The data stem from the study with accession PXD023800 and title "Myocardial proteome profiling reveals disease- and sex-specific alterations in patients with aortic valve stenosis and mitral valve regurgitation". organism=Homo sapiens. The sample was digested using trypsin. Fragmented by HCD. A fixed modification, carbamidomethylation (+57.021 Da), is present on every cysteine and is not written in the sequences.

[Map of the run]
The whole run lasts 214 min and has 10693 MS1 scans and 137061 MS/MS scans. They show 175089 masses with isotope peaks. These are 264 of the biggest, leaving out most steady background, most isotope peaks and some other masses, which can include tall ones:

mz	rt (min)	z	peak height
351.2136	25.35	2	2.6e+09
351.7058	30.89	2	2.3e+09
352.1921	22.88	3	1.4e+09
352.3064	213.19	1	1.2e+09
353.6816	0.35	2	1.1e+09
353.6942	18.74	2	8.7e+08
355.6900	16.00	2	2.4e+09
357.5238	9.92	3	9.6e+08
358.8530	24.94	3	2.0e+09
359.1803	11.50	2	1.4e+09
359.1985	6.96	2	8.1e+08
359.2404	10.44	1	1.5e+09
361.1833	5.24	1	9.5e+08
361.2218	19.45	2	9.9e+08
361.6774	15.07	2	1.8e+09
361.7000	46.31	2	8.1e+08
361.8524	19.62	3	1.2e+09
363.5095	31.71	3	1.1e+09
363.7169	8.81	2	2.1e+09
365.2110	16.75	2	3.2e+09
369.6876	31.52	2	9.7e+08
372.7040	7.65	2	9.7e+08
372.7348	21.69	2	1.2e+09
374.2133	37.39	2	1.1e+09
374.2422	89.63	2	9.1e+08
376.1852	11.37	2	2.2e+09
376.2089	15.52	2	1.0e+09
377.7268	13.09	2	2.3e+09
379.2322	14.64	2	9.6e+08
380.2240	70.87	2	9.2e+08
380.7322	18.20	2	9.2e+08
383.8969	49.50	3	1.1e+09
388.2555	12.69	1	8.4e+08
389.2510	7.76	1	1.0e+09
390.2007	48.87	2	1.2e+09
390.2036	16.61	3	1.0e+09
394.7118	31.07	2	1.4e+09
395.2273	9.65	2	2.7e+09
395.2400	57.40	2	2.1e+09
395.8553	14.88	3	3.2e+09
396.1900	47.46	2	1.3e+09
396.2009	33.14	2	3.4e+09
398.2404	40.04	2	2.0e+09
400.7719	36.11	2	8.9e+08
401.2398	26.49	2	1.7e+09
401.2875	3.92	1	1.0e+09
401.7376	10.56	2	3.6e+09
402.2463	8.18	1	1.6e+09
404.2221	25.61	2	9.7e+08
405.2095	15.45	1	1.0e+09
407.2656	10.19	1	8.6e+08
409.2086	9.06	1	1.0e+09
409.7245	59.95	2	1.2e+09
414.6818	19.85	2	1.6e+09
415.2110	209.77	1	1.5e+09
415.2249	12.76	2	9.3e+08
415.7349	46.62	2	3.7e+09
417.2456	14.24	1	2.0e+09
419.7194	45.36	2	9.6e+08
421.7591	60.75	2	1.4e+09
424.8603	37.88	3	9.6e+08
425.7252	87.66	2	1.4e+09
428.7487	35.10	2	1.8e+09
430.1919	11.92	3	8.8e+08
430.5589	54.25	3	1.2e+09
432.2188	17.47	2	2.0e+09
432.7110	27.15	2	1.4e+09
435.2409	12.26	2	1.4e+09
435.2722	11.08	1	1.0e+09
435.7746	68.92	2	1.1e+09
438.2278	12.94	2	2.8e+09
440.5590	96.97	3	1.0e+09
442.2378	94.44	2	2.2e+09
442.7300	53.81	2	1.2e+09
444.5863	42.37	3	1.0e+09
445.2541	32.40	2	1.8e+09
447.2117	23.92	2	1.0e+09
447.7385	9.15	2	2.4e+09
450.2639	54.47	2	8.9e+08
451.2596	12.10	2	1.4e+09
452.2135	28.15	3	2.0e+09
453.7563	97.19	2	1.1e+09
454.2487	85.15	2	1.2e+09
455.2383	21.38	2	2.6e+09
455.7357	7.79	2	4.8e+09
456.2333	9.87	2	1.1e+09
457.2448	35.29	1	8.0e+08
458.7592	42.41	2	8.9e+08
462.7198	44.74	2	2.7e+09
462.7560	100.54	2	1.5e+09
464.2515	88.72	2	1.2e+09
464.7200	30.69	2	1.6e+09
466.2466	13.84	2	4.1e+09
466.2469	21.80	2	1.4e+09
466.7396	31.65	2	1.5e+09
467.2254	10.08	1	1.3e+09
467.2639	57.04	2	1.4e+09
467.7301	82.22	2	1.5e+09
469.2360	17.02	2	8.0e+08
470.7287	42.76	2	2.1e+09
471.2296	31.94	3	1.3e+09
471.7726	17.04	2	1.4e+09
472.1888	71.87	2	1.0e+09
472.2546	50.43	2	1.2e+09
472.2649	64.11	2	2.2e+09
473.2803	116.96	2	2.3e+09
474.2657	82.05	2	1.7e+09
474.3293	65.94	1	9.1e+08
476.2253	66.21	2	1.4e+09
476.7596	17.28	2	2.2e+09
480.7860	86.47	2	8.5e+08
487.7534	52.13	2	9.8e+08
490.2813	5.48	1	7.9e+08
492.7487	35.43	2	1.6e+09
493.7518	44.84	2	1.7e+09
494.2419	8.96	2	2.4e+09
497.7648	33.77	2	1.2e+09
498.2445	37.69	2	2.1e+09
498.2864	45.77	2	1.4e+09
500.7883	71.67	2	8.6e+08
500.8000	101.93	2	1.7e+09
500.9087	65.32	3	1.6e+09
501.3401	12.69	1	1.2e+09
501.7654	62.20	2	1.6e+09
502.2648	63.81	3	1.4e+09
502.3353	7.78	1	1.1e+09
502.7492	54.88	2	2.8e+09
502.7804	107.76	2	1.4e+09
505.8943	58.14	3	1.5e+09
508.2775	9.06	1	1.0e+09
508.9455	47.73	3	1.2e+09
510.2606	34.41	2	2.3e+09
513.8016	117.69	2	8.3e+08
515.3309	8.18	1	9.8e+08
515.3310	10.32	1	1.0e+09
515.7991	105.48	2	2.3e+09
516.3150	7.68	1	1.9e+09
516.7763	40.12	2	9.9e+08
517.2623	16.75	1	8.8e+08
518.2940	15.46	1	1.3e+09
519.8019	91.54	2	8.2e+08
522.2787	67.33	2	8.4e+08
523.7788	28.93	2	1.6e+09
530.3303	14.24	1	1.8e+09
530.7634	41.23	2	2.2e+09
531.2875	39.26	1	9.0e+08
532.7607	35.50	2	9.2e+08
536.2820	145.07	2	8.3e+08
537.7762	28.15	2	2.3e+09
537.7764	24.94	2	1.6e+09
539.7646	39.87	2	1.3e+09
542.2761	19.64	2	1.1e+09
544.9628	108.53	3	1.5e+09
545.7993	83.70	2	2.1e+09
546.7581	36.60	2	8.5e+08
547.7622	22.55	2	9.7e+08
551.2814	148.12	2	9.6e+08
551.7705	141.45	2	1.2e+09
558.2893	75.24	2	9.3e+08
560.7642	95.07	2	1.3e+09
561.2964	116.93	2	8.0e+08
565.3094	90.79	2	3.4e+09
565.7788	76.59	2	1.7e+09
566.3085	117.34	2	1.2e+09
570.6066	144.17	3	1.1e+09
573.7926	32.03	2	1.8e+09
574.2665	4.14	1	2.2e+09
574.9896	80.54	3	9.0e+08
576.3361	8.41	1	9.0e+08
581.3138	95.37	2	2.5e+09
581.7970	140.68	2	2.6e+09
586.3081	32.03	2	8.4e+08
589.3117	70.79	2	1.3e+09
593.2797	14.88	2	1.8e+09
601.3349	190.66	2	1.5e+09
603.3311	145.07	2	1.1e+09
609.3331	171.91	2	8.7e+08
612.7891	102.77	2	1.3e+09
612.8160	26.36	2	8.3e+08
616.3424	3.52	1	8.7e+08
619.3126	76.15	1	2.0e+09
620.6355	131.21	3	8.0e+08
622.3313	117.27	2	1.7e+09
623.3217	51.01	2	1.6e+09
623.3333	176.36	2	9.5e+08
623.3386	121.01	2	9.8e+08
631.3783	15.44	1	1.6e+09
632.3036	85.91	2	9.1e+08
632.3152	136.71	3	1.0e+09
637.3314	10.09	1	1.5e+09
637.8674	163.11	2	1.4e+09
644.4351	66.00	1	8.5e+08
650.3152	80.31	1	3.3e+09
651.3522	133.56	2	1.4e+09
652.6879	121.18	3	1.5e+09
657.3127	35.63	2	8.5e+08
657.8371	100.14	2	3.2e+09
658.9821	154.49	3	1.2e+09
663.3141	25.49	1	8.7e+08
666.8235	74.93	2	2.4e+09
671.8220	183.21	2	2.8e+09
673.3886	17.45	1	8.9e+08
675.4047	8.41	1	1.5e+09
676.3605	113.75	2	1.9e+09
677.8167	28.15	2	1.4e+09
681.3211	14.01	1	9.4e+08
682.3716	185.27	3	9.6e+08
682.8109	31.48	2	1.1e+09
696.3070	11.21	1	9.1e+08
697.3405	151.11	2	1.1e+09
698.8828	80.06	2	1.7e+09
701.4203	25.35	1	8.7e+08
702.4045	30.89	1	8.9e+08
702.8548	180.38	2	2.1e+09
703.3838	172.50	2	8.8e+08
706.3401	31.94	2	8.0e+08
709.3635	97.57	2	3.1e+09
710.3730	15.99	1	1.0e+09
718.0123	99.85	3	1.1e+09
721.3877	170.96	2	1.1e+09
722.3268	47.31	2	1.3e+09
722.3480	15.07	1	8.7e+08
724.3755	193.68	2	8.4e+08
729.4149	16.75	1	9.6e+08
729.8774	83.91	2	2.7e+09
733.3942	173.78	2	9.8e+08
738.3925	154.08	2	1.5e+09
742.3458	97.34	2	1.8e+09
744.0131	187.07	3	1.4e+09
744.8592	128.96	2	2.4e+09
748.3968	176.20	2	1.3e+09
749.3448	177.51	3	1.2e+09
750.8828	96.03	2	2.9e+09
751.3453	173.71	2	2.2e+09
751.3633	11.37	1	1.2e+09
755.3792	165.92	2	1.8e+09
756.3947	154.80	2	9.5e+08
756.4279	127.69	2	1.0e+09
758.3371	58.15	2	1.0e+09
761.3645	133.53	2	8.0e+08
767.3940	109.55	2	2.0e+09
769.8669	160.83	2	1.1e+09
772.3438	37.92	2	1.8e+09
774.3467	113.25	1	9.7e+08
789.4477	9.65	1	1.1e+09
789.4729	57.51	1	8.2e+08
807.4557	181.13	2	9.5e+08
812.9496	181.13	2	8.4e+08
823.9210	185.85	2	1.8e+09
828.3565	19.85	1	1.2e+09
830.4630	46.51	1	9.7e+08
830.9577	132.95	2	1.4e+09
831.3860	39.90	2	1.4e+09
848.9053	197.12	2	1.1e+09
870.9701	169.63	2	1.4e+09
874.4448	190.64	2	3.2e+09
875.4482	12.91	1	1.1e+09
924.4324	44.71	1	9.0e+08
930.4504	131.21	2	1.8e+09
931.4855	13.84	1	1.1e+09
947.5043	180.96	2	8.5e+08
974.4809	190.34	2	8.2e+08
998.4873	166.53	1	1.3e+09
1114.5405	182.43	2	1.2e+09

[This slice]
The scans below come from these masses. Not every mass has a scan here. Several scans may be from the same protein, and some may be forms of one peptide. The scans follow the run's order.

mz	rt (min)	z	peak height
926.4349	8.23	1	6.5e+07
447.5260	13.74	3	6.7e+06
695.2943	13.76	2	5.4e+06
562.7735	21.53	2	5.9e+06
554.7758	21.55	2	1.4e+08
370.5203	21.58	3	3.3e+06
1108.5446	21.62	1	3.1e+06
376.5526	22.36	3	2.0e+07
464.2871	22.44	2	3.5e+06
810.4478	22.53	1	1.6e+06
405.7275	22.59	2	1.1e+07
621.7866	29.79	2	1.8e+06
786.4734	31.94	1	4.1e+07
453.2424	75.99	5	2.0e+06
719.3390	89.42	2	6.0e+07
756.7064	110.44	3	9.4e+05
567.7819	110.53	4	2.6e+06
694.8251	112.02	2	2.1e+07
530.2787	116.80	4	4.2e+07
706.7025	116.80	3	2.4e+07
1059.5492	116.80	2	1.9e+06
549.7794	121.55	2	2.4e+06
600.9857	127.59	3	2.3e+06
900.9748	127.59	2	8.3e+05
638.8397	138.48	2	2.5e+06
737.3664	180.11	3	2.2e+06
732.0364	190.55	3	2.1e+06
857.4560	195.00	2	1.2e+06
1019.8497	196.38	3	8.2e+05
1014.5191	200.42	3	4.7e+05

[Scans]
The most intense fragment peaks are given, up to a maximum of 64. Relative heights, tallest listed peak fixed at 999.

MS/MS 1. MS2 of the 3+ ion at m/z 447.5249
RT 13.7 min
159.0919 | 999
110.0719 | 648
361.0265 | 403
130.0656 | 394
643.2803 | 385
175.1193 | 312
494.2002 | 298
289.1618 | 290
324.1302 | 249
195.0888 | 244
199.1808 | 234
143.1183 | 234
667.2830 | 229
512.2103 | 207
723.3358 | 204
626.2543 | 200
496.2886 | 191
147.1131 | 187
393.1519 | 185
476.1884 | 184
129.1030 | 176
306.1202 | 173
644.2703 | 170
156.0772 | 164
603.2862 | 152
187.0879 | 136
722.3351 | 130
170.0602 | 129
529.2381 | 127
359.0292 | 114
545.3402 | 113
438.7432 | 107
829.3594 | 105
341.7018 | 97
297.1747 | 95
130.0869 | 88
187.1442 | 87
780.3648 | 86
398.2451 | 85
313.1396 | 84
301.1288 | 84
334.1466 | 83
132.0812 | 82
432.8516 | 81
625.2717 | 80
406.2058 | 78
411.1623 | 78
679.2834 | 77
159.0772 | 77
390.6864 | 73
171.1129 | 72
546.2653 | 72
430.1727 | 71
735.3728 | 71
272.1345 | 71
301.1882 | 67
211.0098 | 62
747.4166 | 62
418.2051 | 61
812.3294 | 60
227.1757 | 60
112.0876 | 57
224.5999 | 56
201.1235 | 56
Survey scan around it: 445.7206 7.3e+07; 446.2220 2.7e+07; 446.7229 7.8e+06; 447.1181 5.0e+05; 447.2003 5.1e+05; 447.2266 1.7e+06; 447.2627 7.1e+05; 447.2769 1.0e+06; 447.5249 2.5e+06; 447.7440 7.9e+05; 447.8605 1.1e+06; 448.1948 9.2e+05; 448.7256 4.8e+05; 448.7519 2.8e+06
Ions assigned: 110.0719 (immonium H), 112.0876 (immonium R-NH3), 159.0919 (immonium W), 175.1193 (y1), 195.0888 (b2), 272.1345 (y2-NH3), 289.1618 (y2), 306.1202 (b3-H2O), 313.1396 (y5-H2O++), 324.1302 (b3), 393.1519 (b4-H2O), 411.1623 (b4), 418.2051 (y3), 494.2002 (b5-H2O), 512.2103 (b5), 529.2381 (y4-NH3), 546.2653 (y4), 625.2717 (y5-H2O), 626.2543 (y5-NH3), 643.2803 (y5), 812.3294 (y6-NH3), 829.3594 (y6)
Suggested sequence: HGESTWN[Ammonia-loss]QENR
Est. probability: 70%
Other possibilities: HGESTWNQ[Ammonia-loss]ENR [5%]; something else [25%]
From: Phosphoglycerate mutase 2 (PGAM2, P15259), if the peptide is right

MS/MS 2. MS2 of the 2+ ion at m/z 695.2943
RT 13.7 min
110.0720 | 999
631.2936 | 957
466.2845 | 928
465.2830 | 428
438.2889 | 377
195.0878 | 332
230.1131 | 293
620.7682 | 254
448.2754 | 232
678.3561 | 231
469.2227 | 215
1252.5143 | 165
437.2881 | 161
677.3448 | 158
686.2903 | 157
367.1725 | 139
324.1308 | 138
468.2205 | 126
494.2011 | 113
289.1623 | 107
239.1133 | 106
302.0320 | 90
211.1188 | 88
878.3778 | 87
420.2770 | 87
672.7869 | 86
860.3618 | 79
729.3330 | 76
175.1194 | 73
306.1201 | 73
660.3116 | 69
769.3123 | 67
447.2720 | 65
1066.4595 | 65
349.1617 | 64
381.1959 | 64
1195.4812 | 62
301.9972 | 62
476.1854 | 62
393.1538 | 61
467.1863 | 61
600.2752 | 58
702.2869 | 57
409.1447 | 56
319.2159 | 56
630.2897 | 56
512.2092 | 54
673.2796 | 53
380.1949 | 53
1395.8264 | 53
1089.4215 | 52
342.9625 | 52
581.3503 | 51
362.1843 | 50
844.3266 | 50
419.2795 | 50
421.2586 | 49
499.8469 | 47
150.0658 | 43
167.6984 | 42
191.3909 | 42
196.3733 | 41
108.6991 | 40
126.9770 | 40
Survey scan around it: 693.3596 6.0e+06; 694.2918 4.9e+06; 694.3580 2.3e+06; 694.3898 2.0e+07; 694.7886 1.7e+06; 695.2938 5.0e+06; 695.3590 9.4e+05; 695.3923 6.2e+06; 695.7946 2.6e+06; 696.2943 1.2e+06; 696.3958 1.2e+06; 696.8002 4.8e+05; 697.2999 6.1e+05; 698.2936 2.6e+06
Ions assigned: 110.0720 (immonium H), 175.1194 (y1), 195.0878 (b2), 289.1623 (y2), 306.1201 (b3-H2O), 324.1308 (b3), 393.1538 (b4-H2O), 494.2011 (b5-H2O), 512.2092 (b5), 660.3116 (y5), 686.2903 (parent-H2O++), 844.3266 (b7), 860.3618 (y6-H2O), 878.3778 (y6), 1066.4595 (y8), 1195.4812 (y9), 1252.5143 (y10)
Suggested sequence: HGESTW[Dioxidation]NQENR
Est. probability: 90%
From: Phosphoglycerate mutase 2 (PGAM2, P15259)

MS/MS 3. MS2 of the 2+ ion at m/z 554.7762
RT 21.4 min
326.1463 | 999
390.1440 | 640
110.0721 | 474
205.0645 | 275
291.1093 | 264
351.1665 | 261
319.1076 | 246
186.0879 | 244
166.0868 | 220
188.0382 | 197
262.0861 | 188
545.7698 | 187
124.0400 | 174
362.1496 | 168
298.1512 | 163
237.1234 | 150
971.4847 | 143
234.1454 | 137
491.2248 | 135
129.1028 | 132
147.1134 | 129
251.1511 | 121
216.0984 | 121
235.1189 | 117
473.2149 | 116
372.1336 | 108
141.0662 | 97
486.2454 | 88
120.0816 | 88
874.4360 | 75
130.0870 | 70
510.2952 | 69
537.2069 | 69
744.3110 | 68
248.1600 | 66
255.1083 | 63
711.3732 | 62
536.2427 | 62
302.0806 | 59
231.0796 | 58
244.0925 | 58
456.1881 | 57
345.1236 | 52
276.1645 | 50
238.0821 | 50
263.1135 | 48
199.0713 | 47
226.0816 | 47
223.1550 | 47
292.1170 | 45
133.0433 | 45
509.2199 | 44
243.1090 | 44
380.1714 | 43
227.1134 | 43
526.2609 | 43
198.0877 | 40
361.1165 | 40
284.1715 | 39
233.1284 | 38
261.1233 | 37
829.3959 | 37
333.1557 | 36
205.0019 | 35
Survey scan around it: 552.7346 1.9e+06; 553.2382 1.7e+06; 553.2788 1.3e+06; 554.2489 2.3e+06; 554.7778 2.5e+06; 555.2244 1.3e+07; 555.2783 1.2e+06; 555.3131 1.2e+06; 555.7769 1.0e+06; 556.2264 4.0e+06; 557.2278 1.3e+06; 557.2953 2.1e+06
Ions assigned: 110.0721 (immonium H), 129.1028 (y1-H2O), 130.0870 (y1-NH3), 147.1134 (y1), 234.1454 (y2), 235.1189 (b2), 380.1714 (b3-H2O), 473.2149 (b8-NH3++), 486.2454 (y8++), 545.7698 (parent-H2O++), 711.3732 (y6), 744.3110 (b6-H2O), 874.4360 (y7), 971.4847 (y8)
Suggested sequence: HPYYNSISK
Est. probability: 99%
From: Phosphoglycerate mutase 2 (PGAM2, P15259)

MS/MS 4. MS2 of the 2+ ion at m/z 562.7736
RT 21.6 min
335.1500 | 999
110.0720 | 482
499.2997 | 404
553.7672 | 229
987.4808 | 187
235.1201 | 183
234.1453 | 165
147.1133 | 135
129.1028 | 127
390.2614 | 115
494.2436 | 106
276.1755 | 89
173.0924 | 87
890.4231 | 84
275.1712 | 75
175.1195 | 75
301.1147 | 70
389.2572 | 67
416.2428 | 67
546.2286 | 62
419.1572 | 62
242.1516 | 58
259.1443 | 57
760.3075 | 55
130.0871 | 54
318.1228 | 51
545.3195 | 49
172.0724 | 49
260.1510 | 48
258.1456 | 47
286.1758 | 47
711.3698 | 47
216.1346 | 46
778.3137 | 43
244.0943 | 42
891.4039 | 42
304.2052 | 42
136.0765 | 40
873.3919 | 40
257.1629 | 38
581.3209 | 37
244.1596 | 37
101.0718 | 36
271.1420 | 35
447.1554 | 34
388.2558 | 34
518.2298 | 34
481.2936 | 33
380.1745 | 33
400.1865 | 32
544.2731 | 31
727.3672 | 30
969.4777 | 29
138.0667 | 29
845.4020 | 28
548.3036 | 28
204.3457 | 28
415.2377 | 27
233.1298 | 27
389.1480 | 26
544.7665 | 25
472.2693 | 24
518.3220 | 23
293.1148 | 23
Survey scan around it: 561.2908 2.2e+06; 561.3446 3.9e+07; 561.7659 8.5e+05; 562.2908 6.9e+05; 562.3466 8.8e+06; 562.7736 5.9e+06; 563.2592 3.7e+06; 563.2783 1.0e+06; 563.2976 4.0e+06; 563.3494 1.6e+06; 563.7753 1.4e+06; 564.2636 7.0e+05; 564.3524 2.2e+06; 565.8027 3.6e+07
Ions assigned: none
Suggested sequence: no reliable match

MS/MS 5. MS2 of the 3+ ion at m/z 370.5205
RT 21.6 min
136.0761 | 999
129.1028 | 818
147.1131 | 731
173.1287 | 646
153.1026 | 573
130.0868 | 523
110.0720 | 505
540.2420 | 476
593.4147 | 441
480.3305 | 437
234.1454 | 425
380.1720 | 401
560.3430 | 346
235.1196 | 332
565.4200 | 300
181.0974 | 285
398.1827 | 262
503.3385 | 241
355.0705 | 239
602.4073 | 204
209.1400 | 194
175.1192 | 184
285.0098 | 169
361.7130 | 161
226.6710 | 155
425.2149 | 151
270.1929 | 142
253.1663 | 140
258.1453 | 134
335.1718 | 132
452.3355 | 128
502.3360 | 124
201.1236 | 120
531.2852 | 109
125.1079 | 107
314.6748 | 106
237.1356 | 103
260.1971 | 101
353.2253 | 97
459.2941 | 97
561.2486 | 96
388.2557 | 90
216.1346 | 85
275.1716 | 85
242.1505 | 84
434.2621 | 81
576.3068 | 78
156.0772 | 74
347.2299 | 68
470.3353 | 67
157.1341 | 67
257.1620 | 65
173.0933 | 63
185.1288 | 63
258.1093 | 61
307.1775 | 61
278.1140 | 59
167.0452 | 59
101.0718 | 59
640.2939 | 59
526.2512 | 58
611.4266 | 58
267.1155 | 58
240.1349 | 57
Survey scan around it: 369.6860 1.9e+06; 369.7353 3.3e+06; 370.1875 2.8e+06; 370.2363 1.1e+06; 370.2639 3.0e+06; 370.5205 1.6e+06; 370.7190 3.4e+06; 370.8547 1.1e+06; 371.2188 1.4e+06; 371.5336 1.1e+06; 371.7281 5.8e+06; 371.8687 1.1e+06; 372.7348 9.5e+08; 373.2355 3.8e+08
Ions assigned: 110.0720 (immonium H), 129.1028 (y1-H2O), 130.0868 (y1-NH3), 136.0761 (immonium Y), 147.1131 (y1), 216.1346 (y2-H2O), 234.1454 (y2), 235.1196 (b2), 347.2299 (y3), 380.1720 (b3-H2O), 398.1827 (b3), 434.2621 (y4), 561.2486 (b4)
Suggested sequence: HPYYNSISK picked at isotope +1
Est. probability: 99%
From: Phosphoglycerate mutase 2 (PGAM2, P15259)

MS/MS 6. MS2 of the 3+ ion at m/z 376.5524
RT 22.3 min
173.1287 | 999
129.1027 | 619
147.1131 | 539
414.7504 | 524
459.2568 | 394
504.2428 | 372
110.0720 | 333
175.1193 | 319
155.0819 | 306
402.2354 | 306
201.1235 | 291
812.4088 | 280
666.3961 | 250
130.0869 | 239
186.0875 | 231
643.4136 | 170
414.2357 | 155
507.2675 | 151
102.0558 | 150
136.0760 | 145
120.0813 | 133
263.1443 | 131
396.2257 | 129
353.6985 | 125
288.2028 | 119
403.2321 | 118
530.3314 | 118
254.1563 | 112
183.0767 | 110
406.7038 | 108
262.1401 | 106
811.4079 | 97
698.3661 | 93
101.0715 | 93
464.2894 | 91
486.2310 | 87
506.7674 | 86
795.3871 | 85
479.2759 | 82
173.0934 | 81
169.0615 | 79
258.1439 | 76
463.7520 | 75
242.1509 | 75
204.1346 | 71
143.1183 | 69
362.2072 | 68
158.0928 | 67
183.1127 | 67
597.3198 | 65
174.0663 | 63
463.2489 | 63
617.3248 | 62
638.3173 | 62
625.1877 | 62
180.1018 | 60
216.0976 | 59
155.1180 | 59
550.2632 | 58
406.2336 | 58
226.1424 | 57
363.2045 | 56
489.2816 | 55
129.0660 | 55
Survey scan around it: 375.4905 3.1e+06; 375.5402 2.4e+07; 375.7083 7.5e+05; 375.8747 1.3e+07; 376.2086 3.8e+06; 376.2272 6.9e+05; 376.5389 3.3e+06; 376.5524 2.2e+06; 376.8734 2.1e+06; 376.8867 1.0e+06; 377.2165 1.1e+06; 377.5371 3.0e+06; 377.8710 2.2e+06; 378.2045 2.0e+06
Ions assigned: 101.0715 (immonium Q), 102.0558 (a1), 129.1027 (y1-H2O), 130.0869 (y1-NH3), 147.1131 (y1), 173.0934 (a2), 183.0767 (b2-H2O), 204.1346 (y2), 402.2354 (y4), 403.2321 (b8-H2O++), 406.2336 (y8-NH3++), 414.7504 (y8++), 464.2894 (y9++), 530.3314 (y5), 643.4136 (y6)
Suggested sequence: EAVGQLKPTGK
Est. probability: 99%
From: Nestin (NES, P48681)

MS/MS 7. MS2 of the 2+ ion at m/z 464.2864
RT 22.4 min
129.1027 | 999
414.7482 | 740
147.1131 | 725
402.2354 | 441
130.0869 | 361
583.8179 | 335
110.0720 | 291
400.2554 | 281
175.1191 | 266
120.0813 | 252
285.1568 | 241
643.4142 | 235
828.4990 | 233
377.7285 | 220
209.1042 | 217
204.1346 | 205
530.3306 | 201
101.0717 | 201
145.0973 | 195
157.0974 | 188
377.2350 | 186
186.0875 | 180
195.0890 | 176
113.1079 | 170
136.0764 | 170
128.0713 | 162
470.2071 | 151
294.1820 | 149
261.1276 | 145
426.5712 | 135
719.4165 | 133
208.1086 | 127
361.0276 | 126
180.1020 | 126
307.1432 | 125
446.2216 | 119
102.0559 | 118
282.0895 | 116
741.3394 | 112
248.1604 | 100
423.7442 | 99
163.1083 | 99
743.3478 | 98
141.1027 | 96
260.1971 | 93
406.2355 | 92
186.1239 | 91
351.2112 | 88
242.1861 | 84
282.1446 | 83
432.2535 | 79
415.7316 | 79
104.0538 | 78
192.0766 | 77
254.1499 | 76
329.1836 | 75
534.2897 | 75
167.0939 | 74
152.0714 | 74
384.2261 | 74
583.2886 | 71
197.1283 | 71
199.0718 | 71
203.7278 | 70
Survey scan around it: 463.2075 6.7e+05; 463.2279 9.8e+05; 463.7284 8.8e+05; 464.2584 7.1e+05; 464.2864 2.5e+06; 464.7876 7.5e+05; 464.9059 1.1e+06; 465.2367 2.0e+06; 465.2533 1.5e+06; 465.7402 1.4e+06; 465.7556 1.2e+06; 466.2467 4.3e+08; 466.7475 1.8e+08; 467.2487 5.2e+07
Relative to scan 6, the neutral mass is about 200.08 Da lighter. Recurring here: that scan's y1, y2, y4, y5, y6 and y8++.
Ions assigned: 101.0717 (immonium Q), 129.1027 (a2), 130.0869 (y1-NH3), 147.1131 (y1), 157.0974 (b2), 186.0875 (int. GQ), 186.1239 (y2-H2O), 204.1346 (y2), 242.1861 (int. LK), 285.1568 (b3), 377.2350 (y7-H2O++), 377.7285 (y7-NH3++), 384.2261 (y4-H2O), 402.2354 (y4), 406.2355 (y8-NH3++), 414.7482 (y8++), 530.3306 (y5), 643.4142 (y6), 828.4990 (y8)
Suggested sequence: VGQLKPTGK
Est. probability: 99%
From: Nestin (NES, P48681)

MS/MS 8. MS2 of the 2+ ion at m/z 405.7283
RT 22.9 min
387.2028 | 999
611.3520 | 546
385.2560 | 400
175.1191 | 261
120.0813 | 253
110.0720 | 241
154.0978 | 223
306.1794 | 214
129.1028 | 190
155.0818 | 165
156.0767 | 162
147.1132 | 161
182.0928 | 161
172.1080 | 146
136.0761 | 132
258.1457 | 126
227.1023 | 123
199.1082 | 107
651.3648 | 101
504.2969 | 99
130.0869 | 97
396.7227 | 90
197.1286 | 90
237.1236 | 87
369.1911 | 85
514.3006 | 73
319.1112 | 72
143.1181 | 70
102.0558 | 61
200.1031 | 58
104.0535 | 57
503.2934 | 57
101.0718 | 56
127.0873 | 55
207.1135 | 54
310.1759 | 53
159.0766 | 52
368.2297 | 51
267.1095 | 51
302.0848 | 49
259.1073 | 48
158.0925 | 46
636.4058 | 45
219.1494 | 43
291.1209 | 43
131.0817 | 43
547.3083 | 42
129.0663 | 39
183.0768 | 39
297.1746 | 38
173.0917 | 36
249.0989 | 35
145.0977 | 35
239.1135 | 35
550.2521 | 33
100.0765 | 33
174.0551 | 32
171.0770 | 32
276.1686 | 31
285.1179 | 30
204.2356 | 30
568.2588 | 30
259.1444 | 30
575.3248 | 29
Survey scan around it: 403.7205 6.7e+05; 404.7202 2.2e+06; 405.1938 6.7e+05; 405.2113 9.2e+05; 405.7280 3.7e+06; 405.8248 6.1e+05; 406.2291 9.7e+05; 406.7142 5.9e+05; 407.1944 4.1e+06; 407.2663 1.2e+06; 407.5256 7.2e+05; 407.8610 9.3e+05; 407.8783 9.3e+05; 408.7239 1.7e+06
Ions assigned: 101.0718 (a1), 102.0558 (immonium E), 158.0925 (y1-NH3), 172.1080 (a2), 175.1191 (y1), 182.0928 (b2-H2O), 183.0768 (b2-NH3), 200.1031 (b2), 297.1746 (y5-H2O++), 306.1794 (y5++), 368.2297 (y3-NH3), 385.2560 (y3), 396.7227 (parent-H2O++), 514.3006 (y4), 611.3520 (y5)
Suggested sequence: QAPEPLR
Est. probability: 95%
From: Nestin (NES, P48681)

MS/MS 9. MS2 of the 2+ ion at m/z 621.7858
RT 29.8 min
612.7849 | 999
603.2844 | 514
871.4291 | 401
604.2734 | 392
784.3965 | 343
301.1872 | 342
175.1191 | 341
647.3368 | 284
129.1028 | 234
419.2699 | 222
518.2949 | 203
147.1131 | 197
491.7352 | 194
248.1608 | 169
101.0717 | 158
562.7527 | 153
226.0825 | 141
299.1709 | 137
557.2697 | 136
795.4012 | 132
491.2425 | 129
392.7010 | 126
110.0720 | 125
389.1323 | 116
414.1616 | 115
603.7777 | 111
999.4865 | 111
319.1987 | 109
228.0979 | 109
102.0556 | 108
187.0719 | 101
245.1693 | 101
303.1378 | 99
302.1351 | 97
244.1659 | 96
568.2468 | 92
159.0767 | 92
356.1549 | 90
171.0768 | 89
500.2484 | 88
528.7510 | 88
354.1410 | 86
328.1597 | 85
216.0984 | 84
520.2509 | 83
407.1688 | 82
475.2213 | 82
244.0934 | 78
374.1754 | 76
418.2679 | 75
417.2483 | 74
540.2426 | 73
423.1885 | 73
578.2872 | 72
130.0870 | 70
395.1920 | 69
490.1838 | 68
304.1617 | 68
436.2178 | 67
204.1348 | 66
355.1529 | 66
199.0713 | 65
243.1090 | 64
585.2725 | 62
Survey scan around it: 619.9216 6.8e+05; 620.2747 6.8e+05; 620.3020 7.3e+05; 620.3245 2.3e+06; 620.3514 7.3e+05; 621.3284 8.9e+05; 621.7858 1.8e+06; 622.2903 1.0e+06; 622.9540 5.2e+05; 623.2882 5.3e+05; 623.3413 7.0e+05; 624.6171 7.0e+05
Ions assigned: 101.0717 (immonium Q), 102.0556 (a1), 110.0720 (immonium H), 175.1191 (y1), 216.0984 (a2), 226.0825 (b2-H2O), 243.1090 (int. NQ), 244.0934 (b2), 304.1617 (y2), 354.1410 (b3-H2O), 392.7010 (y6++), 417.2483 (y3), 436.2178 (y7++), 491.2425 (y8-H2O++), 491.7352 (y8-NH3++), 500.2484 (y8++), 518.2949 (y4), 557.2697 (y9++), 612.7849 (parent-H2O++), 647.3368 (y5), 784.3965 (y6), 871.4291 (y7), 999.4865 (y8)
Suggested sequence: ENQSHETLER
Est. probability: 90%
From: Nestin (NES, P48681)

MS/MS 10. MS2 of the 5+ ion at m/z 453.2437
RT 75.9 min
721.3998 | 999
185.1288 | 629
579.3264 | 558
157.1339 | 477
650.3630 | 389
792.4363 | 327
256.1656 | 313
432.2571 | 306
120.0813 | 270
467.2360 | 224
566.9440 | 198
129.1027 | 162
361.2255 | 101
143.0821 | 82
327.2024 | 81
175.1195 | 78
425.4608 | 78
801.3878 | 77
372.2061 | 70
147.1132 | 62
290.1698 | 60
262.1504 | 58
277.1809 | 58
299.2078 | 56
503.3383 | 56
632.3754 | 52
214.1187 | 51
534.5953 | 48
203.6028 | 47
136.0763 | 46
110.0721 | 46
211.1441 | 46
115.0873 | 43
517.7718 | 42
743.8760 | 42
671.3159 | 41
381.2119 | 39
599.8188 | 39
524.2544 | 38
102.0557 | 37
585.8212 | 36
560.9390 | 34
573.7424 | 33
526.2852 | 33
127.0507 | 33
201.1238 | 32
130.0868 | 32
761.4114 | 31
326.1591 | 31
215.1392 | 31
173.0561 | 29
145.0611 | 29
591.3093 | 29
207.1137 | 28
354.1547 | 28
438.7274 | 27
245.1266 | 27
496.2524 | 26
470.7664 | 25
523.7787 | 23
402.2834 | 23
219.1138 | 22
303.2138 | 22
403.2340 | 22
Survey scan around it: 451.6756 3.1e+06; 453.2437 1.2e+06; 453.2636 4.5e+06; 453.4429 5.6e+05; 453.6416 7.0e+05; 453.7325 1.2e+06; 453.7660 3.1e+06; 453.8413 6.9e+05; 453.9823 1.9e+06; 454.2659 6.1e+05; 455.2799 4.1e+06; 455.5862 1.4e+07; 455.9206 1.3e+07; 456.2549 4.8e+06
Ions assigned: 102.0557 (a1), 120.0813 (immonium F), 129.1027 (y1-H2O), 130.0868 (y1-NH3), 147.1132 (y1), 215.1392 (a2), 303.2138 (y2), 372.2061 (y6-H2O++), 381.2119 (y6++), 402.2834 (y3), 438.7274 (y7++), 467.2360 (y8++), 523.7787 (y9++), 526.2852 (b9-H2O++), 599.8188 (b10-H2O++), 632.3754 (y5), 761.4114 (y6)
Suggested sequence: ELKPTKPM[Oxidation]QFLGDEETVRK
Est. probability: 99%
From: Phosphoglycerate mutase 2 (PGAM2, P15259)

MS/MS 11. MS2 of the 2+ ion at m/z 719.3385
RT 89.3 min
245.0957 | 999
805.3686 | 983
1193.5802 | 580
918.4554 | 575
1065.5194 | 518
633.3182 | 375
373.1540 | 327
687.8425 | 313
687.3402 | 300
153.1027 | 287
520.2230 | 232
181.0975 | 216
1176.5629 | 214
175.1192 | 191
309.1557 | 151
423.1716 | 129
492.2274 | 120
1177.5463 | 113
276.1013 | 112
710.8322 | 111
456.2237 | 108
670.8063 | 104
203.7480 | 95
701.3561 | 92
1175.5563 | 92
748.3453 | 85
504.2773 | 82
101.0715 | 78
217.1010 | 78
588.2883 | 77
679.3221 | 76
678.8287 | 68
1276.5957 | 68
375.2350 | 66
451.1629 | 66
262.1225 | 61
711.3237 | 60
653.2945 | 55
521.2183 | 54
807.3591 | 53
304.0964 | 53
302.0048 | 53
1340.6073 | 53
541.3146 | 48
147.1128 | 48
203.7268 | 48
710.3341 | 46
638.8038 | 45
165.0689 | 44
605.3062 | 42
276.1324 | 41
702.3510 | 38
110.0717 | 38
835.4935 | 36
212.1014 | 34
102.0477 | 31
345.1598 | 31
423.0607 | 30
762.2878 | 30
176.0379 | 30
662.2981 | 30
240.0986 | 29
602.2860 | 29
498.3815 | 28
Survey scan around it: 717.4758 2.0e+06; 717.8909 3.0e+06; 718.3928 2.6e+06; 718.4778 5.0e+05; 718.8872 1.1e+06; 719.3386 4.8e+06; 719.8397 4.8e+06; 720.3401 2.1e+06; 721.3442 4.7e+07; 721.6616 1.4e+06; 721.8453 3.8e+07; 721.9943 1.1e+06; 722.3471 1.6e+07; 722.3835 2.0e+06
Ions assigned: 101.0715 (immonium Q), 175.1192 (y1), 181.0975 (b2-CH4SO), 217.1010 (a2), 245.0957 (b2), 276.1013 (int. M[Oxidation]Q), 276.1324 (int. QF), 309.1557 (b3-CH4SO), 345.1598 (a3), 373.1540 (b3), 375.2350 (y3), 423.1716 (int. M[Oxidation]QF), 456.2237 (b4-CH4SO), 492.2274 (a4), 504.2773 (y4), 520.2230 (b4), 588.2883 (y10-H2O++), 662.2981 (y11-NH3++), 670.8063 (y11++), 687.3402 (parent-CH4SO++), 687.8425 (parent-CH4SO++ 13C), 710.3341 (parent-H2O++), 710.8322 (parent-NH3++), 748.3453 (y6), 918.4554 (y8), 1065.5194 (y9), 1176.5629 (y10-NH3), 1193.5802 (y10), 1340.6073 (y11)
Suggested sequence: PM[Oxidation]QFLGDEETVR
Est. probability: 98%
From: Phosphoglycerate mutase 2 (PGAM2, P15259) (or a close relative)

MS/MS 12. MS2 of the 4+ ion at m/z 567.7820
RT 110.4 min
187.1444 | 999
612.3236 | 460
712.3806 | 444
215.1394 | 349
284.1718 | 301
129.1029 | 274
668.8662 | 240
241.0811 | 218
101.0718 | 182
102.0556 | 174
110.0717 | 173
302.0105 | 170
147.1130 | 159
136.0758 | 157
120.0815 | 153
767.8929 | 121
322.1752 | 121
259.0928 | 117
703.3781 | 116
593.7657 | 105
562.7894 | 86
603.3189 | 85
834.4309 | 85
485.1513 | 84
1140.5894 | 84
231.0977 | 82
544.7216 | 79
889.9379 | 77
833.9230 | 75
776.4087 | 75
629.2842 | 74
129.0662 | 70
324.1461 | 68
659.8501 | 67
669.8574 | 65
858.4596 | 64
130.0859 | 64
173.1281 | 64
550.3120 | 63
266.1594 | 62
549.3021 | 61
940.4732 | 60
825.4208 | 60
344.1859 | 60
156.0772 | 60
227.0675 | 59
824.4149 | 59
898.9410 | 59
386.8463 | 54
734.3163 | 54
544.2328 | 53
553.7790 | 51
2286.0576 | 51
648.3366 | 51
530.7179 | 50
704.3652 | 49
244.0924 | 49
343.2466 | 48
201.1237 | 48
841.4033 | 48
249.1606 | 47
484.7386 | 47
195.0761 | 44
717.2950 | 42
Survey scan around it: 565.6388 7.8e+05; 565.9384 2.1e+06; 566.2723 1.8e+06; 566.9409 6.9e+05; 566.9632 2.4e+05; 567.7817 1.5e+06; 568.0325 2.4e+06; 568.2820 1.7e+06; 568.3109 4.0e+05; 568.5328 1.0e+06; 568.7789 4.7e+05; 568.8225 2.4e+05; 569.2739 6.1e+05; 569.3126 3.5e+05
Ions assigned: 101.0718 (immonium Q), 102.0556 (immonium E), 110.0717 (immonium H), 129.1029 (y1-H2O), 130.0859 (y1-NH3), 147.1130 (y1), 173.1281 (int. SI-CO), 187.1444 (a2), 201.1237 (int. SI), 215.1394 (b2), 231.0977 (int. ET), 241.0811 (int. EE-H2O), 244.0924 (int. DQ), 259.0928 (int. EE), 266.1594 (y2-H2O), 284.1718 (y2), 344.1859 (b3), 484.7386 (y8++), 553.7790 (y9-H2O++), 562.7894 (y9++), 603.3189 (y10-H2O++), 612.3236 (y10++), 629.2842 (y5), 668.8662 (y11++), 703.3781 (y12-H2O++), 712.3806 (y12++), 717.2950 (b6), 767.8929 (y13-NH3++), 776.4087 (y13++), 833.9230 (y14++), 834.4309 (y14++ 13C), 889.9379 (y15-NH3++)
Suggested sequence: TLEEEDQSIVRPLETEN[Deamidated]HK
Est. probability: 95%
From: Nestin (NES, P48681)

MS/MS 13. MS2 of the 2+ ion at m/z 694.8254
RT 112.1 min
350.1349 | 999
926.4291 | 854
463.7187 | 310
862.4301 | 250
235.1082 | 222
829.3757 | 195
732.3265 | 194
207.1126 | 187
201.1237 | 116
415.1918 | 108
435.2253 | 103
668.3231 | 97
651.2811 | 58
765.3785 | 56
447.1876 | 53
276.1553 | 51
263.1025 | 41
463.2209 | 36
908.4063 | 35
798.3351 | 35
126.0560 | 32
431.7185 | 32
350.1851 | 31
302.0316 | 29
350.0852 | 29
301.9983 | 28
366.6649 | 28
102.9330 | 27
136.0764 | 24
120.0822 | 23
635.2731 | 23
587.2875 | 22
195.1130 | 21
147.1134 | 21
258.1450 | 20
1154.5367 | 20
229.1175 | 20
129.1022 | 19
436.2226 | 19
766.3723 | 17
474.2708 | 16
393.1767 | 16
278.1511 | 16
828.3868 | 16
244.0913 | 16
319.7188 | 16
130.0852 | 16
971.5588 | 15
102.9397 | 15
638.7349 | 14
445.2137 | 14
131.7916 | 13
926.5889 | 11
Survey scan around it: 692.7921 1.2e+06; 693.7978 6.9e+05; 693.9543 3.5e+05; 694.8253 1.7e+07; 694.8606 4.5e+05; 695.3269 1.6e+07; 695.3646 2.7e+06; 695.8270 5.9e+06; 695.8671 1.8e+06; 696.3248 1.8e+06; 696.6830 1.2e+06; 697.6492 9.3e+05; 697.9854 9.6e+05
Ions assigned: 120.0822 (immonium F), 129.1022 (y1-H2O), 130.0852 (y1-NH3), 147.1134 (y1), 195.1130 (int. PP), 201.1237 (int. DI-CO), 207.1126 (a2), 229.1175 (int. DI), 235.1082 (b2), 258.1450 (y2-H2O), 263.1025 (int. FD), 276.1553 (y2), 350.1349 (b3), 366.6649 (y6++), 415.1918 (y7++), 431.7185 (y8-CH4SO++), 435.2253 (a4), 463.2209 (b4), 463.7187 (y8++), 635.2731 (y5), 651.2811 (int. PPPPM[Oxidation]D), 668.3231 (y6-CH4SO), 732.3265 (y6), 765.3785 (y7-CH4SO), 829.3757 (y7), 862.4301 (y8-CH4SO), 926.4291 (y8), 1154.5367 (y10)
Suggested sequence: SFDIPPPPM[Oxidation]DEK
Est. probability: 99%
From: Phosphoglycerate mutase 2 (PGAM2, P15259)

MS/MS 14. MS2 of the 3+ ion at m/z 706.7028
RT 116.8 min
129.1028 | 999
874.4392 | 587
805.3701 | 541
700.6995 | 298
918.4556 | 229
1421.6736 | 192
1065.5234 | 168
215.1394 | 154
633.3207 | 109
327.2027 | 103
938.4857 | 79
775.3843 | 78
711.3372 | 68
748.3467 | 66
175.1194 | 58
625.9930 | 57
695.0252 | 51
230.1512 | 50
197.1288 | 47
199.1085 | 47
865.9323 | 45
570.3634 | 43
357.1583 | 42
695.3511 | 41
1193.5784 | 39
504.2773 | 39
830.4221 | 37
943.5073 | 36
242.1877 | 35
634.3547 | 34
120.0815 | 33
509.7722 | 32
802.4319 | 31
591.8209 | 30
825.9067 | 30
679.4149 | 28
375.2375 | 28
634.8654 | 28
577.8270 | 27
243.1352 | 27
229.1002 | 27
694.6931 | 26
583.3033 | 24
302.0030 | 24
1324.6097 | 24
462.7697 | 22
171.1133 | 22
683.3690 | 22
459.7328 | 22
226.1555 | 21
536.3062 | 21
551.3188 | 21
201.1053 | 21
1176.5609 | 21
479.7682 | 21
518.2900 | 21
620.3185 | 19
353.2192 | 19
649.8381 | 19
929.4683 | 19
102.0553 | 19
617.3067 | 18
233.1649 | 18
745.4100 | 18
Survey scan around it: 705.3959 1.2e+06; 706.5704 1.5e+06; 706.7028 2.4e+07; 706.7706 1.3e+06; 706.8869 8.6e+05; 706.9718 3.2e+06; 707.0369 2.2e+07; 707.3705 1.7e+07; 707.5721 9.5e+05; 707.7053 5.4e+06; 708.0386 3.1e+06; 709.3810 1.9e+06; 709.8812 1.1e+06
Against scan 11, the neutral mass is about 680.42 Da heavier. The peaks in common include scan 11's y1, y3, y4, y6, y8, y9 and y10.
Ions assigned: 102.0553 (a1), 120.0815 (immonium F), 171.1133 (int. LG), 175.1194 (y1), 199.1085 (int. PT), 201.1053 (int. PM-CO), 215.1394 (a2), 226.1555 (int. KP), 229.1002 (int. PM), 230.1512 (int. TK), 242.1877 (int. LK), 243.1352 (b2), 327.2027 (int. KPT), 353.2192 (b3-H2O), 357.1583 (int. PMQ), 375.2375 (y3), 459.7328 (y8++), 504.2773 (y4), 518.2900 (b9-H2O++), 551.3188 (b5-H2O), 591.8209 (b10-H2O++), 625.9930 (y16+++), 633.3207 (y5), 679.4149 (b6-H2O), 700.6995 (parent-H2O+++), 711.3372 (y12++), 748.3467 (y6), 775.3843 (y13++), 805.3701 (y7), 825.9067 (y14++), 865.9323 (y15-NH3++), 874.4392 (y15++), 918.4556 (y8), 938.4857 (y16++), 1065.5234 (y9), 1176.5609 (y10-NH3), 1193.5784 (y10), 1324.6097 (y11), 1421.6736 (y12)
Suggested sequence: ELKPTKPMQFLGDEETVR
Est. probability: 99%
From: Phosphoglycerate mutase 2 (PGAM2, P15259)

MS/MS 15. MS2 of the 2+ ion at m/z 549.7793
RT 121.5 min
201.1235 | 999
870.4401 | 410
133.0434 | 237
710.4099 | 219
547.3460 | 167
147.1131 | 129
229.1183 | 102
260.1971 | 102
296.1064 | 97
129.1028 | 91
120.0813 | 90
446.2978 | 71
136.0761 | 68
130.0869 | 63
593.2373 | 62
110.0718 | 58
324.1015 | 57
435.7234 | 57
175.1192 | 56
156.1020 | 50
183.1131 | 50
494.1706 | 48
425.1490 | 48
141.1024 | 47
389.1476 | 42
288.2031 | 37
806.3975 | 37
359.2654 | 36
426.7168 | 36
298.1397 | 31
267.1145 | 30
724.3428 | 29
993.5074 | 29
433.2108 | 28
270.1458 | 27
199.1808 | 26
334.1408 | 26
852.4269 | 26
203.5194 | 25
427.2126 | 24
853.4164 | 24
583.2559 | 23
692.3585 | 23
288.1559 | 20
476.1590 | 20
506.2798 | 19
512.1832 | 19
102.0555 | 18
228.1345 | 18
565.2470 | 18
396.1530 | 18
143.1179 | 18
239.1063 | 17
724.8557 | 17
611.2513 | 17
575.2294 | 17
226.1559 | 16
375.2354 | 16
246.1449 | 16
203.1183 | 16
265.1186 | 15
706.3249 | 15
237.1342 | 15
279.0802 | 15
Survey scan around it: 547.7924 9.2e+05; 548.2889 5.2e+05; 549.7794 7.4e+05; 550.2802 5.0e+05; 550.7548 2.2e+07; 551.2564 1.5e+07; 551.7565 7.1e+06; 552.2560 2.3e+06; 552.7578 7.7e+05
Ions assigned: 129.1028 (y1-H2O), 130.0869 (y1-NH3), 133.0434 (immonium C(cam)), 136.0761 (immonium Y), 147.1131 (y1), 201.1235 (a2), 229.1183 (b2), 260.1971 (y2), 265.1186 (int. YT), 270.1458 (int. TSV-H2O), 288.1559 (int. TSV), 296.1064 (int. CY-CO), 324.1015 (int. CY), 359.2654 (y3), 389.1476 (b3), 425.1490 (int. CYT), 426.7168 (y7-H2O++), 427.2126 (y7-NH3++), 435.7234 (y7++), 446.2978 (y4), 512.1832 (int. CYTS), 547.3460 (y5), 710.4099 (y6), 852.4269 (y7-H2O), 853.4164 (y7-NH3), 870.4401 (y7)
Suggested sequence: DICYTSVLK
Est. probability: 99%
From: Phosphoglycerate mutase 2 (PGAM2, P15259)

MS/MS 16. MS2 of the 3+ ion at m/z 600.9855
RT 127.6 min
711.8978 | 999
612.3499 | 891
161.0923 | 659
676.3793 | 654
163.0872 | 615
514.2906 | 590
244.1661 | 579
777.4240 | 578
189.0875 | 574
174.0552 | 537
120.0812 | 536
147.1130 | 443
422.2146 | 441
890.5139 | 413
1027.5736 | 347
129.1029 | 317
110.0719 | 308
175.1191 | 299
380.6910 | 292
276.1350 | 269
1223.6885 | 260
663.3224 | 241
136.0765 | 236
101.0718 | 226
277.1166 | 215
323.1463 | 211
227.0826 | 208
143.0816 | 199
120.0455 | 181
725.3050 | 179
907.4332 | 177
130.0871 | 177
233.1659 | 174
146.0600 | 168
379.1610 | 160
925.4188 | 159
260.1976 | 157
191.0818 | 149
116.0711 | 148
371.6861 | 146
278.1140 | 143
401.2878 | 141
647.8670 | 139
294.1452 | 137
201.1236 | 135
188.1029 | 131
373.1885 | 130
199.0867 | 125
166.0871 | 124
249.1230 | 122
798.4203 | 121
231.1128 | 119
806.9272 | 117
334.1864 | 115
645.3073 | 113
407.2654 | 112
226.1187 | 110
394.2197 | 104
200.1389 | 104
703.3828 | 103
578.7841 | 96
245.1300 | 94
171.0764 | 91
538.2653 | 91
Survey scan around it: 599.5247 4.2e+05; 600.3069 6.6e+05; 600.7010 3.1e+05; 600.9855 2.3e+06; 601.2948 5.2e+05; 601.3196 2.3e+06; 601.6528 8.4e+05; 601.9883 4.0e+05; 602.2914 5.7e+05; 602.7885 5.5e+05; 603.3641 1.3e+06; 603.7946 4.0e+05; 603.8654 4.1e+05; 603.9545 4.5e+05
Ions assigned: 101.0718 (immonium Q), 110.0719 (immonium H), 120.0812 (immonium F), 129.1029 (y1-H2O), 130.0871 (y1-NH3), 147.1130 (y1), 161.0923 (a2), 171.0764 (b2-H2O), 189.0875 (b2), 226.1187 (int. GAP), 260.1976 (y2), 276.1350 (int. QF), 278.1140 (int. SW[Trp->Kynurenin]), 334.1864 (int. PVH), 379.1610 (b3), 407.2654 (y3), 514.2906 (y9++), 612.3499 (y11++), 647.8670 (y12++), 676.3793 (y13++), 703.3828 (y6-NH3), 711.8978 (y14++), 777.4240 (y7), 798.4203 (y15-NH3++), 806.9272 (y15++), 890.5139 (y8), 1027.5736 (y9), 1223.6885 (y11)
Suggested sequence: TSW[Trp->Kynurenin]AGAPVHLGQGQFLK
Est. probability: 90%
From: Nestin (NES, P48681)

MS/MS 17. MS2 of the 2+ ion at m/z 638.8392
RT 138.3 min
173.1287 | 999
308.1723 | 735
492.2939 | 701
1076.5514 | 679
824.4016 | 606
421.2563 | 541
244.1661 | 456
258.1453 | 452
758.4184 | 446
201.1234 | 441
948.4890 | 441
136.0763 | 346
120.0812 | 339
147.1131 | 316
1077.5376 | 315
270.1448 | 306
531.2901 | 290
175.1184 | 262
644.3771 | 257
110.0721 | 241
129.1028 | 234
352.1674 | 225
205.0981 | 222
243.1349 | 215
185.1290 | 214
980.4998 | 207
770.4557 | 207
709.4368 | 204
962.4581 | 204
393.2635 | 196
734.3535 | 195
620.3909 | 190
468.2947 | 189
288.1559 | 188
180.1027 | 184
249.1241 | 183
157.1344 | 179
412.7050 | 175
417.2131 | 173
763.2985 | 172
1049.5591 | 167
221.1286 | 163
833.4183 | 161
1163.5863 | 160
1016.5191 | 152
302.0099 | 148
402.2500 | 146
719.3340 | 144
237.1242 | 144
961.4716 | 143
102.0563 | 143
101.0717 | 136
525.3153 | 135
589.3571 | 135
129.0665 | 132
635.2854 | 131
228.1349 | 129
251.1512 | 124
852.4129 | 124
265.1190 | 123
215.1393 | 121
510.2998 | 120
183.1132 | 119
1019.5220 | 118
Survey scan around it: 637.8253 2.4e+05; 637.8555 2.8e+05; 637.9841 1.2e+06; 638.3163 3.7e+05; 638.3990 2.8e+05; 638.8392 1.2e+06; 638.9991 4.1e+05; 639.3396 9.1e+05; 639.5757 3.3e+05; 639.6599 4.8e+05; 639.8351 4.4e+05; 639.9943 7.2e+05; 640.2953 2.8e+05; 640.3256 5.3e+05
Ions assigned: 102.0563 (immonium E), 173.1287 (a2), 175.1184 (y1), 183.1132 (b2-H2O), 201.1234 (b2), 258.1453 (b3), 402.2500 (y3), 531.2901 (y4), 644.3771 (y5), 758.4184 (y6), 948.4890 (y7), 1019.5220 (y8), 1076.5514 (y9)
Suggested sequence: SLGAW[Trp->Kynurenin]NLENLR
Est. probability: 90%
From: Nestin (NES, P48681)

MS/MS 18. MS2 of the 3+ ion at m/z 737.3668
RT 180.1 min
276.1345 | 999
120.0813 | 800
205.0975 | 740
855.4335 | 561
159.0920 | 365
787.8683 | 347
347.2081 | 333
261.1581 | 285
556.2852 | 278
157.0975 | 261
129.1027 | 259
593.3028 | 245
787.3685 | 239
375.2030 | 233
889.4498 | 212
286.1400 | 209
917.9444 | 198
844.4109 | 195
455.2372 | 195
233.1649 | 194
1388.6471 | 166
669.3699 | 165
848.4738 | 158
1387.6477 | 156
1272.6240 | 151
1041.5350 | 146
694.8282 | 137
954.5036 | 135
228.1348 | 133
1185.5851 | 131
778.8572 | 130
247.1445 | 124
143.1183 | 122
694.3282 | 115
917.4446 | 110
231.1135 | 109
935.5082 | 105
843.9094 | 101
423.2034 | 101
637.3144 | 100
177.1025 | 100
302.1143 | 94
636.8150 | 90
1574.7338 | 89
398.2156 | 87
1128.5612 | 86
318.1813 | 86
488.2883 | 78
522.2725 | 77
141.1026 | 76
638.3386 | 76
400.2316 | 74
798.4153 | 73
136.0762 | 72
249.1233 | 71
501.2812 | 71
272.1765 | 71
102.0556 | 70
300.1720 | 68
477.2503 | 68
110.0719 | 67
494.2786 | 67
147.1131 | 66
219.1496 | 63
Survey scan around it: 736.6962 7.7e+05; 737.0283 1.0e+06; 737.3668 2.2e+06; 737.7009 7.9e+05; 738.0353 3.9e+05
Ions assigned: 102.0556 (immonium E), 110.0719 (immonium H), 120.0813 (immonium F), 129.1027 (a2), 157.0975 (b2), 286.1400 (b3), 400.2316 (y3), 501.2812 (y4), 638.3386 (y5), 848.4738 (y7), 889.4498 (y16++), 935.5082 (y8)
Suggested sequence: GVEFPM[Oxidation]ADLDALSPIHTPQR
Est. probability: 90%
From: TOM1-like protein 2 (TOM1L2, Q6ZVM7)

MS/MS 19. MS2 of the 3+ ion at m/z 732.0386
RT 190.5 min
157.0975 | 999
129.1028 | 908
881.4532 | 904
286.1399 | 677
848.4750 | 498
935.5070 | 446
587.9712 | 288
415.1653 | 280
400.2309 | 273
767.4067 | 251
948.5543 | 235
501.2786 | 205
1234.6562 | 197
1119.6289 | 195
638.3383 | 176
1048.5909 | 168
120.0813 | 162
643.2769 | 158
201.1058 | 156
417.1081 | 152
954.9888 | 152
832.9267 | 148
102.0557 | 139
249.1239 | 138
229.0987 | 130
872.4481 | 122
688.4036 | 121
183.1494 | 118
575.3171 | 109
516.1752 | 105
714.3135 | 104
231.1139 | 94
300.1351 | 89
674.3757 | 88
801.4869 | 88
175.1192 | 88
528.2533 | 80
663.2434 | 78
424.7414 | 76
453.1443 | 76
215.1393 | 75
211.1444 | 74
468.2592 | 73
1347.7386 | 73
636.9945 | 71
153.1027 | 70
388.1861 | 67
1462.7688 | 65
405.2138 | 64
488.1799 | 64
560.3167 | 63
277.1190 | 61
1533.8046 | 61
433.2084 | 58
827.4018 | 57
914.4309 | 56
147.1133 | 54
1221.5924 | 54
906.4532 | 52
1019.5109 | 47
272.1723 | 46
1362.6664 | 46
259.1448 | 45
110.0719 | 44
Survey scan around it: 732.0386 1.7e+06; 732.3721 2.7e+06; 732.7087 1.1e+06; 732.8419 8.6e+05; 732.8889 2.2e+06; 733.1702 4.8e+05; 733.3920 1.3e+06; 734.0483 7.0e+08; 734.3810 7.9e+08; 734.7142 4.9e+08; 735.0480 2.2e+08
Against scan 18, this peptide measures about 15.98 Da lighter. Shared peaks include that scan's b2, b3, y3, y4, y5, y7 and y8. Shifted by that mass, divided by the ion's charge: that scan's y16++ to 881.4532.
Ions assigned: 102.0557 (immonium E), 110.0719 (immonium H), 120.0813 (immonium F), 129.1028 (a2), 157.0975 (b2), 175.1192 (y1), 183.1494 (int. PI-CO), 201.1058 (int. PM-CO), 211.1444 (int. PI), 229.0987 (int. PM), 249.1239 (int. EF-CO), 277.1190 (int. EF), 286.1399 (b3), 400.2309 (y3), 405.2138 (a4), 415.1653 (int. PMAD), 424.7414 (y7++), 433.2084 (b4), 468.2592 (y8++), 501.2786 (y4), 528.2533 (int. PMADL), 560.3167 (y10++), 636.9945 (y17+++), 638.3383 (y5), 643.2769 (int. PMADLD), 674.3757 (y12++), 767.4067 (y14++), 832.9267 (y15++), 848.4750 (y7), 872.4481 (y16-H2O++), 881.4532 (y16++), 935.5070 (y8), 954.9888 (y17++), 1019.5109 (y18++), 1048.5909 (y9), 1119.6289 (y10), 1234.6562 (y11), 1347.7386 (y12), 1462.7688 (y13), 1533.8046 (y14)
Suggested sequence: GVEFPMADLDALSPIHTPQR
Est. probability: 99%
From: TOM1-like protein 2 (TOM1L2, Q6ZVM7)

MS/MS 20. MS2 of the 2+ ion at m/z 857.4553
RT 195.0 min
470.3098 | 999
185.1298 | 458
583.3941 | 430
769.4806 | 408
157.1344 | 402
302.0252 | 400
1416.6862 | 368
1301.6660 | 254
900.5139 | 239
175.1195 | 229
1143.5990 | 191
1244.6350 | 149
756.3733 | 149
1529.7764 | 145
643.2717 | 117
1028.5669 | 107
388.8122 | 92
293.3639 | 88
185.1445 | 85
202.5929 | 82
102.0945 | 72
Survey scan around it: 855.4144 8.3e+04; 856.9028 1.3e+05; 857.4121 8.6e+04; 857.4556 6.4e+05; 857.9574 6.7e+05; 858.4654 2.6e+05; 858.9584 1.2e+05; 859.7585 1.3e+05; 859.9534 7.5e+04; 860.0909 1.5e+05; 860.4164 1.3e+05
Ions assigned: 157.1344 (a2), 175.1195 (y1), 185.1298 (b2), 470.3098 (y4), 583.3941 (y5), 769.4806 (y6), 900.5139 (y7), 1028.5669 (y8), 1143.5990 (y9), 1244.6350 (y10), 1301.6660 (y11), 1416.6862 (y12), 1529.7764 (y13)
Suggested sequence: AILDGTDQMWLPVVR
Est. probability: 99%
From: Phosphoglycerate mutase 2 (PGAM2, P15259)

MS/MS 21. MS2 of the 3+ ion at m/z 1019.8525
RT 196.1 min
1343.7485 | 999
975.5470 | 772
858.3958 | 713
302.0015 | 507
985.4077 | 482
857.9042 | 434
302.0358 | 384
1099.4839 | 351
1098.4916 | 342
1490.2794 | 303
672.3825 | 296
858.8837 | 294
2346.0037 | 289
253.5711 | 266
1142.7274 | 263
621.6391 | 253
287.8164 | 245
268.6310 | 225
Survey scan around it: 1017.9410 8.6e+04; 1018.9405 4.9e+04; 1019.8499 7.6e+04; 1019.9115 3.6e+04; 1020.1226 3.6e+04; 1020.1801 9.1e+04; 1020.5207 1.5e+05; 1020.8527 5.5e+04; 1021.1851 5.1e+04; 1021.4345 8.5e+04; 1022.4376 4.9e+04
Ions assigned: 672.3825 (y12++), 857.9042 (b15++), 975.5470 (y8), 985.4077 (b9), 1098.4916 (b10), 1343.7485 (y12)
Suggested sequence: HLEGM[Oxidation]SDQAIM[Oxidation]ELNLPTGIPIVYELNK
Est. probability: 40%
Other possibilities: something else [60%]
From: Phosphoglycerate mutase 2 (PGAM2, P15259), if the peptide is right

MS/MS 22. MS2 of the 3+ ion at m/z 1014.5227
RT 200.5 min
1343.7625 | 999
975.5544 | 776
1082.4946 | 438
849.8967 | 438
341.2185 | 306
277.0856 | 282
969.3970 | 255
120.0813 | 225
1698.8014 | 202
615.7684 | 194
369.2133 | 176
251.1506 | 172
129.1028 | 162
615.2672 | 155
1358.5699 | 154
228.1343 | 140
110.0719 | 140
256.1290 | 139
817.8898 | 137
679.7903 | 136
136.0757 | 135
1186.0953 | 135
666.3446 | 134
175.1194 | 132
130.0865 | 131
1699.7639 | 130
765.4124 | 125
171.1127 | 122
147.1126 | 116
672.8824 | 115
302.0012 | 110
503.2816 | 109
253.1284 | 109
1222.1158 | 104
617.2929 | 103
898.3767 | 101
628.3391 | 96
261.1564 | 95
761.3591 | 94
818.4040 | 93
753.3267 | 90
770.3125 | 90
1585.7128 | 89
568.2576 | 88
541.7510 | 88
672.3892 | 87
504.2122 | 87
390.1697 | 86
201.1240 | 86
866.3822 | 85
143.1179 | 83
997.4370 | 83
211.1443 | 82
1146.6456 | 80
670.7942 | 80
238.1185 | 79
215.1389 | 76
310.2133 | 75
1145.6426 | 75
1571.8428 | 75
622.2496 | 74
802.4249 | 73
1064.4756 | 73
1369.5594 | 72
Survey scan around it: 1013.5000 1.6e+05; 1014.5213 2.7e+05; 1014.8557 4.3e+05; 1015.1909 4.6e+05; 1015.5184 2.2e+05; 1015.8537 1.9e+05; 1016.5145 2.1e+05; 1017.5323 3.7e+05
Ions assigned: 110.0719 (immonium H), 129.1028 (y1-H2O), 130.0865 (y1-NH3), 136.0757 (immonium Y), 143.1179 (int. GI-CO), 147.1126 (y1), 171.1127 (int. GI), 211.1443 (int. LP), 228.1343 (int. LN), 238.1185 (int. PTG-H2O), 251.1506 (b2), 256.1290 (int. PTG), 261.1564 (y2), 277.0856 (int. M[Oxidation]E), 310.2133 (int. PIV), 341.2185 (int. LNL), 369.2133 (int. LPTG), 390.1697 (int. IM[Oxidation]E), 503.2816 (y4), 504.2122 (int. M[Oxidation]ELN), 541.7510 (b10++), 568.2576 (b5), 615.2672 (b11++), 615.7684 (b11++ 13C), 666.3446 (y5), 670.7942 (b12-H2O++), 672.3892 (y12++), 679.7903 (b12++), 765.4124 (y6), 770.3125 (b7), 849.8967 (b15++), 898.3767 (b8), 969.3970 (b9), 975.5544 (y8), 1064.4756 (b10-H2O), 1082.4946 (b10), 1145.6426 (y10), 1146.6456 (y10 13C), 1343.7625 (y12), 1358.5699 (b12), 1585.7128 (b14), 1698.8014 (b15)
Suggested sequence: HLEGMSDQAIM[Oxidation]ELNLPTGIPIVYELNK
Est. probability: 90%
From: Phosphoglycerate mutase 2 (PGAM2, P15259)

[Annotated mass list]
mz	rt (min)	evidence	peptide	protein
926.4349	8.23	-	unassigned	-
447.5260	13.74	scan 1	HGESTWN[Ammonia-loss]QENR (uncertain)	PGAM2, if the peptide is right
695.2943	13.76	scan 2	HGESTW[Dioxidation]NQENR	PGAM2
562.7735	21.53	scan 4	unassigned	-
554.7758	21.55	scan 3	HPYYNSISK	PGAM2
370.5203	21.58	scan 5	HPYYNSISK picked at isotope +1	PGAM2
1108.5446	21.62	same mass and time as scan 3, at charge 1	HPYYNSISK	PGAM2
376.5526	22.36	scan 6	EAVGQLKPTGK	NES
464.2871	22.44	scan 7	VGQLKPTGK	NES
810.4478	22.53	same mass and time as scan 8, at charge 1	QAPEPLR	NES
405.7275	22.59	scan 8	QAPEPLR	NES
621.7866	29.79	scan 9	ENQSHETLER	NES
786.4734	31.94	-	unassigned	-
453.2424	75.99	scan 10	ELKPTKPM[Oxidation]QFLGDEETVRK	PGAM2
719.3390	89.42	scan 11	PM[Oxidation]QFLGDEETVR	PGAM2 (or a close relative)
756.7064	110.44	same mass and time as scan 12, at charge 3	TLEEEDQSIVRPLETEN[Deamidated]HK	NES
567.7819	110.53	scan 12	TLEEEDQSIVRPLETEN[Deamidated]HK	NES
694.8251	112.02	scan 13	SFDIPPPPM[Oxidation]DEK	PGAM2
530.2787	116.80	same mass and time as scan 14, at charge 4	ELKPTKPMQFLGDEETVR	PGAM2
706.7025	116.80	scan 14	ELKPTKPMQFLGDEETVR	PGAM2
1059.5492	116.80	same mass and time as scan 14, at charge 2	ELKPTKPMQFLGDEETVR	PGAM2
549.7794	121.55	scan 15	DICYTSVLK	PGAM2
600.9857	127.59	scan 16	TSW[Trp->Kynurenin]AGAPVHLGQGQFLK	NES
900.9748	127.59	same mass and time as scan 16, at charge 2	TSW[Trp->Kynurenin]AGAPVHLGQGQFLK	NES
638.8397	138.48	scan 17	SLGAW[Trp->Kynurenin]NLENLR	NES
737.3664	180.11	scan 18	GVEFPM[Oxidation]ADLDALSPIHTPQR	TOM1L2
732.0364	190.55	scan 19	GVEFPMADLDALSPIHTPQR	TOM1L2
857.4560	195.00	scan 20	AILDGTDQMWLPVVR	PGAM2
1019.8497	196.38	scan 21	HLEGM[Oxidation]SDQAIM[Oxidation]ELNLPTGIPIVYELNK (only a guess)	PGAM2, if the peptide is right
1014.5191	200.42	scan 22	HLEGMSDQAIM[Oxidation]ELNLPTGIPIVYELNK	PGAM2

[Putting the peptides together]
- Scans 2, 3, 5, 10, 11, 13, 14, 15, 20 and 22: 9 peptides of Phosphoglycerate mutase 2 (PGAM2, P15259). These scans cover residues 11-21, 53-61, 69-83, 118-138 and 196-241 of its 253 residues. 1 of the peptides could also come from a close relative. Scans 1 and 21 may belong here too.
- Scans 6, 7, 8, 9, 12, 16 and 17: 7 peptides of Nestin (NES, P48681). These scans cover residues 423-429, 561-570, 609-619, 724-742, 894-904 and 1589-1605 of its 1621 residues.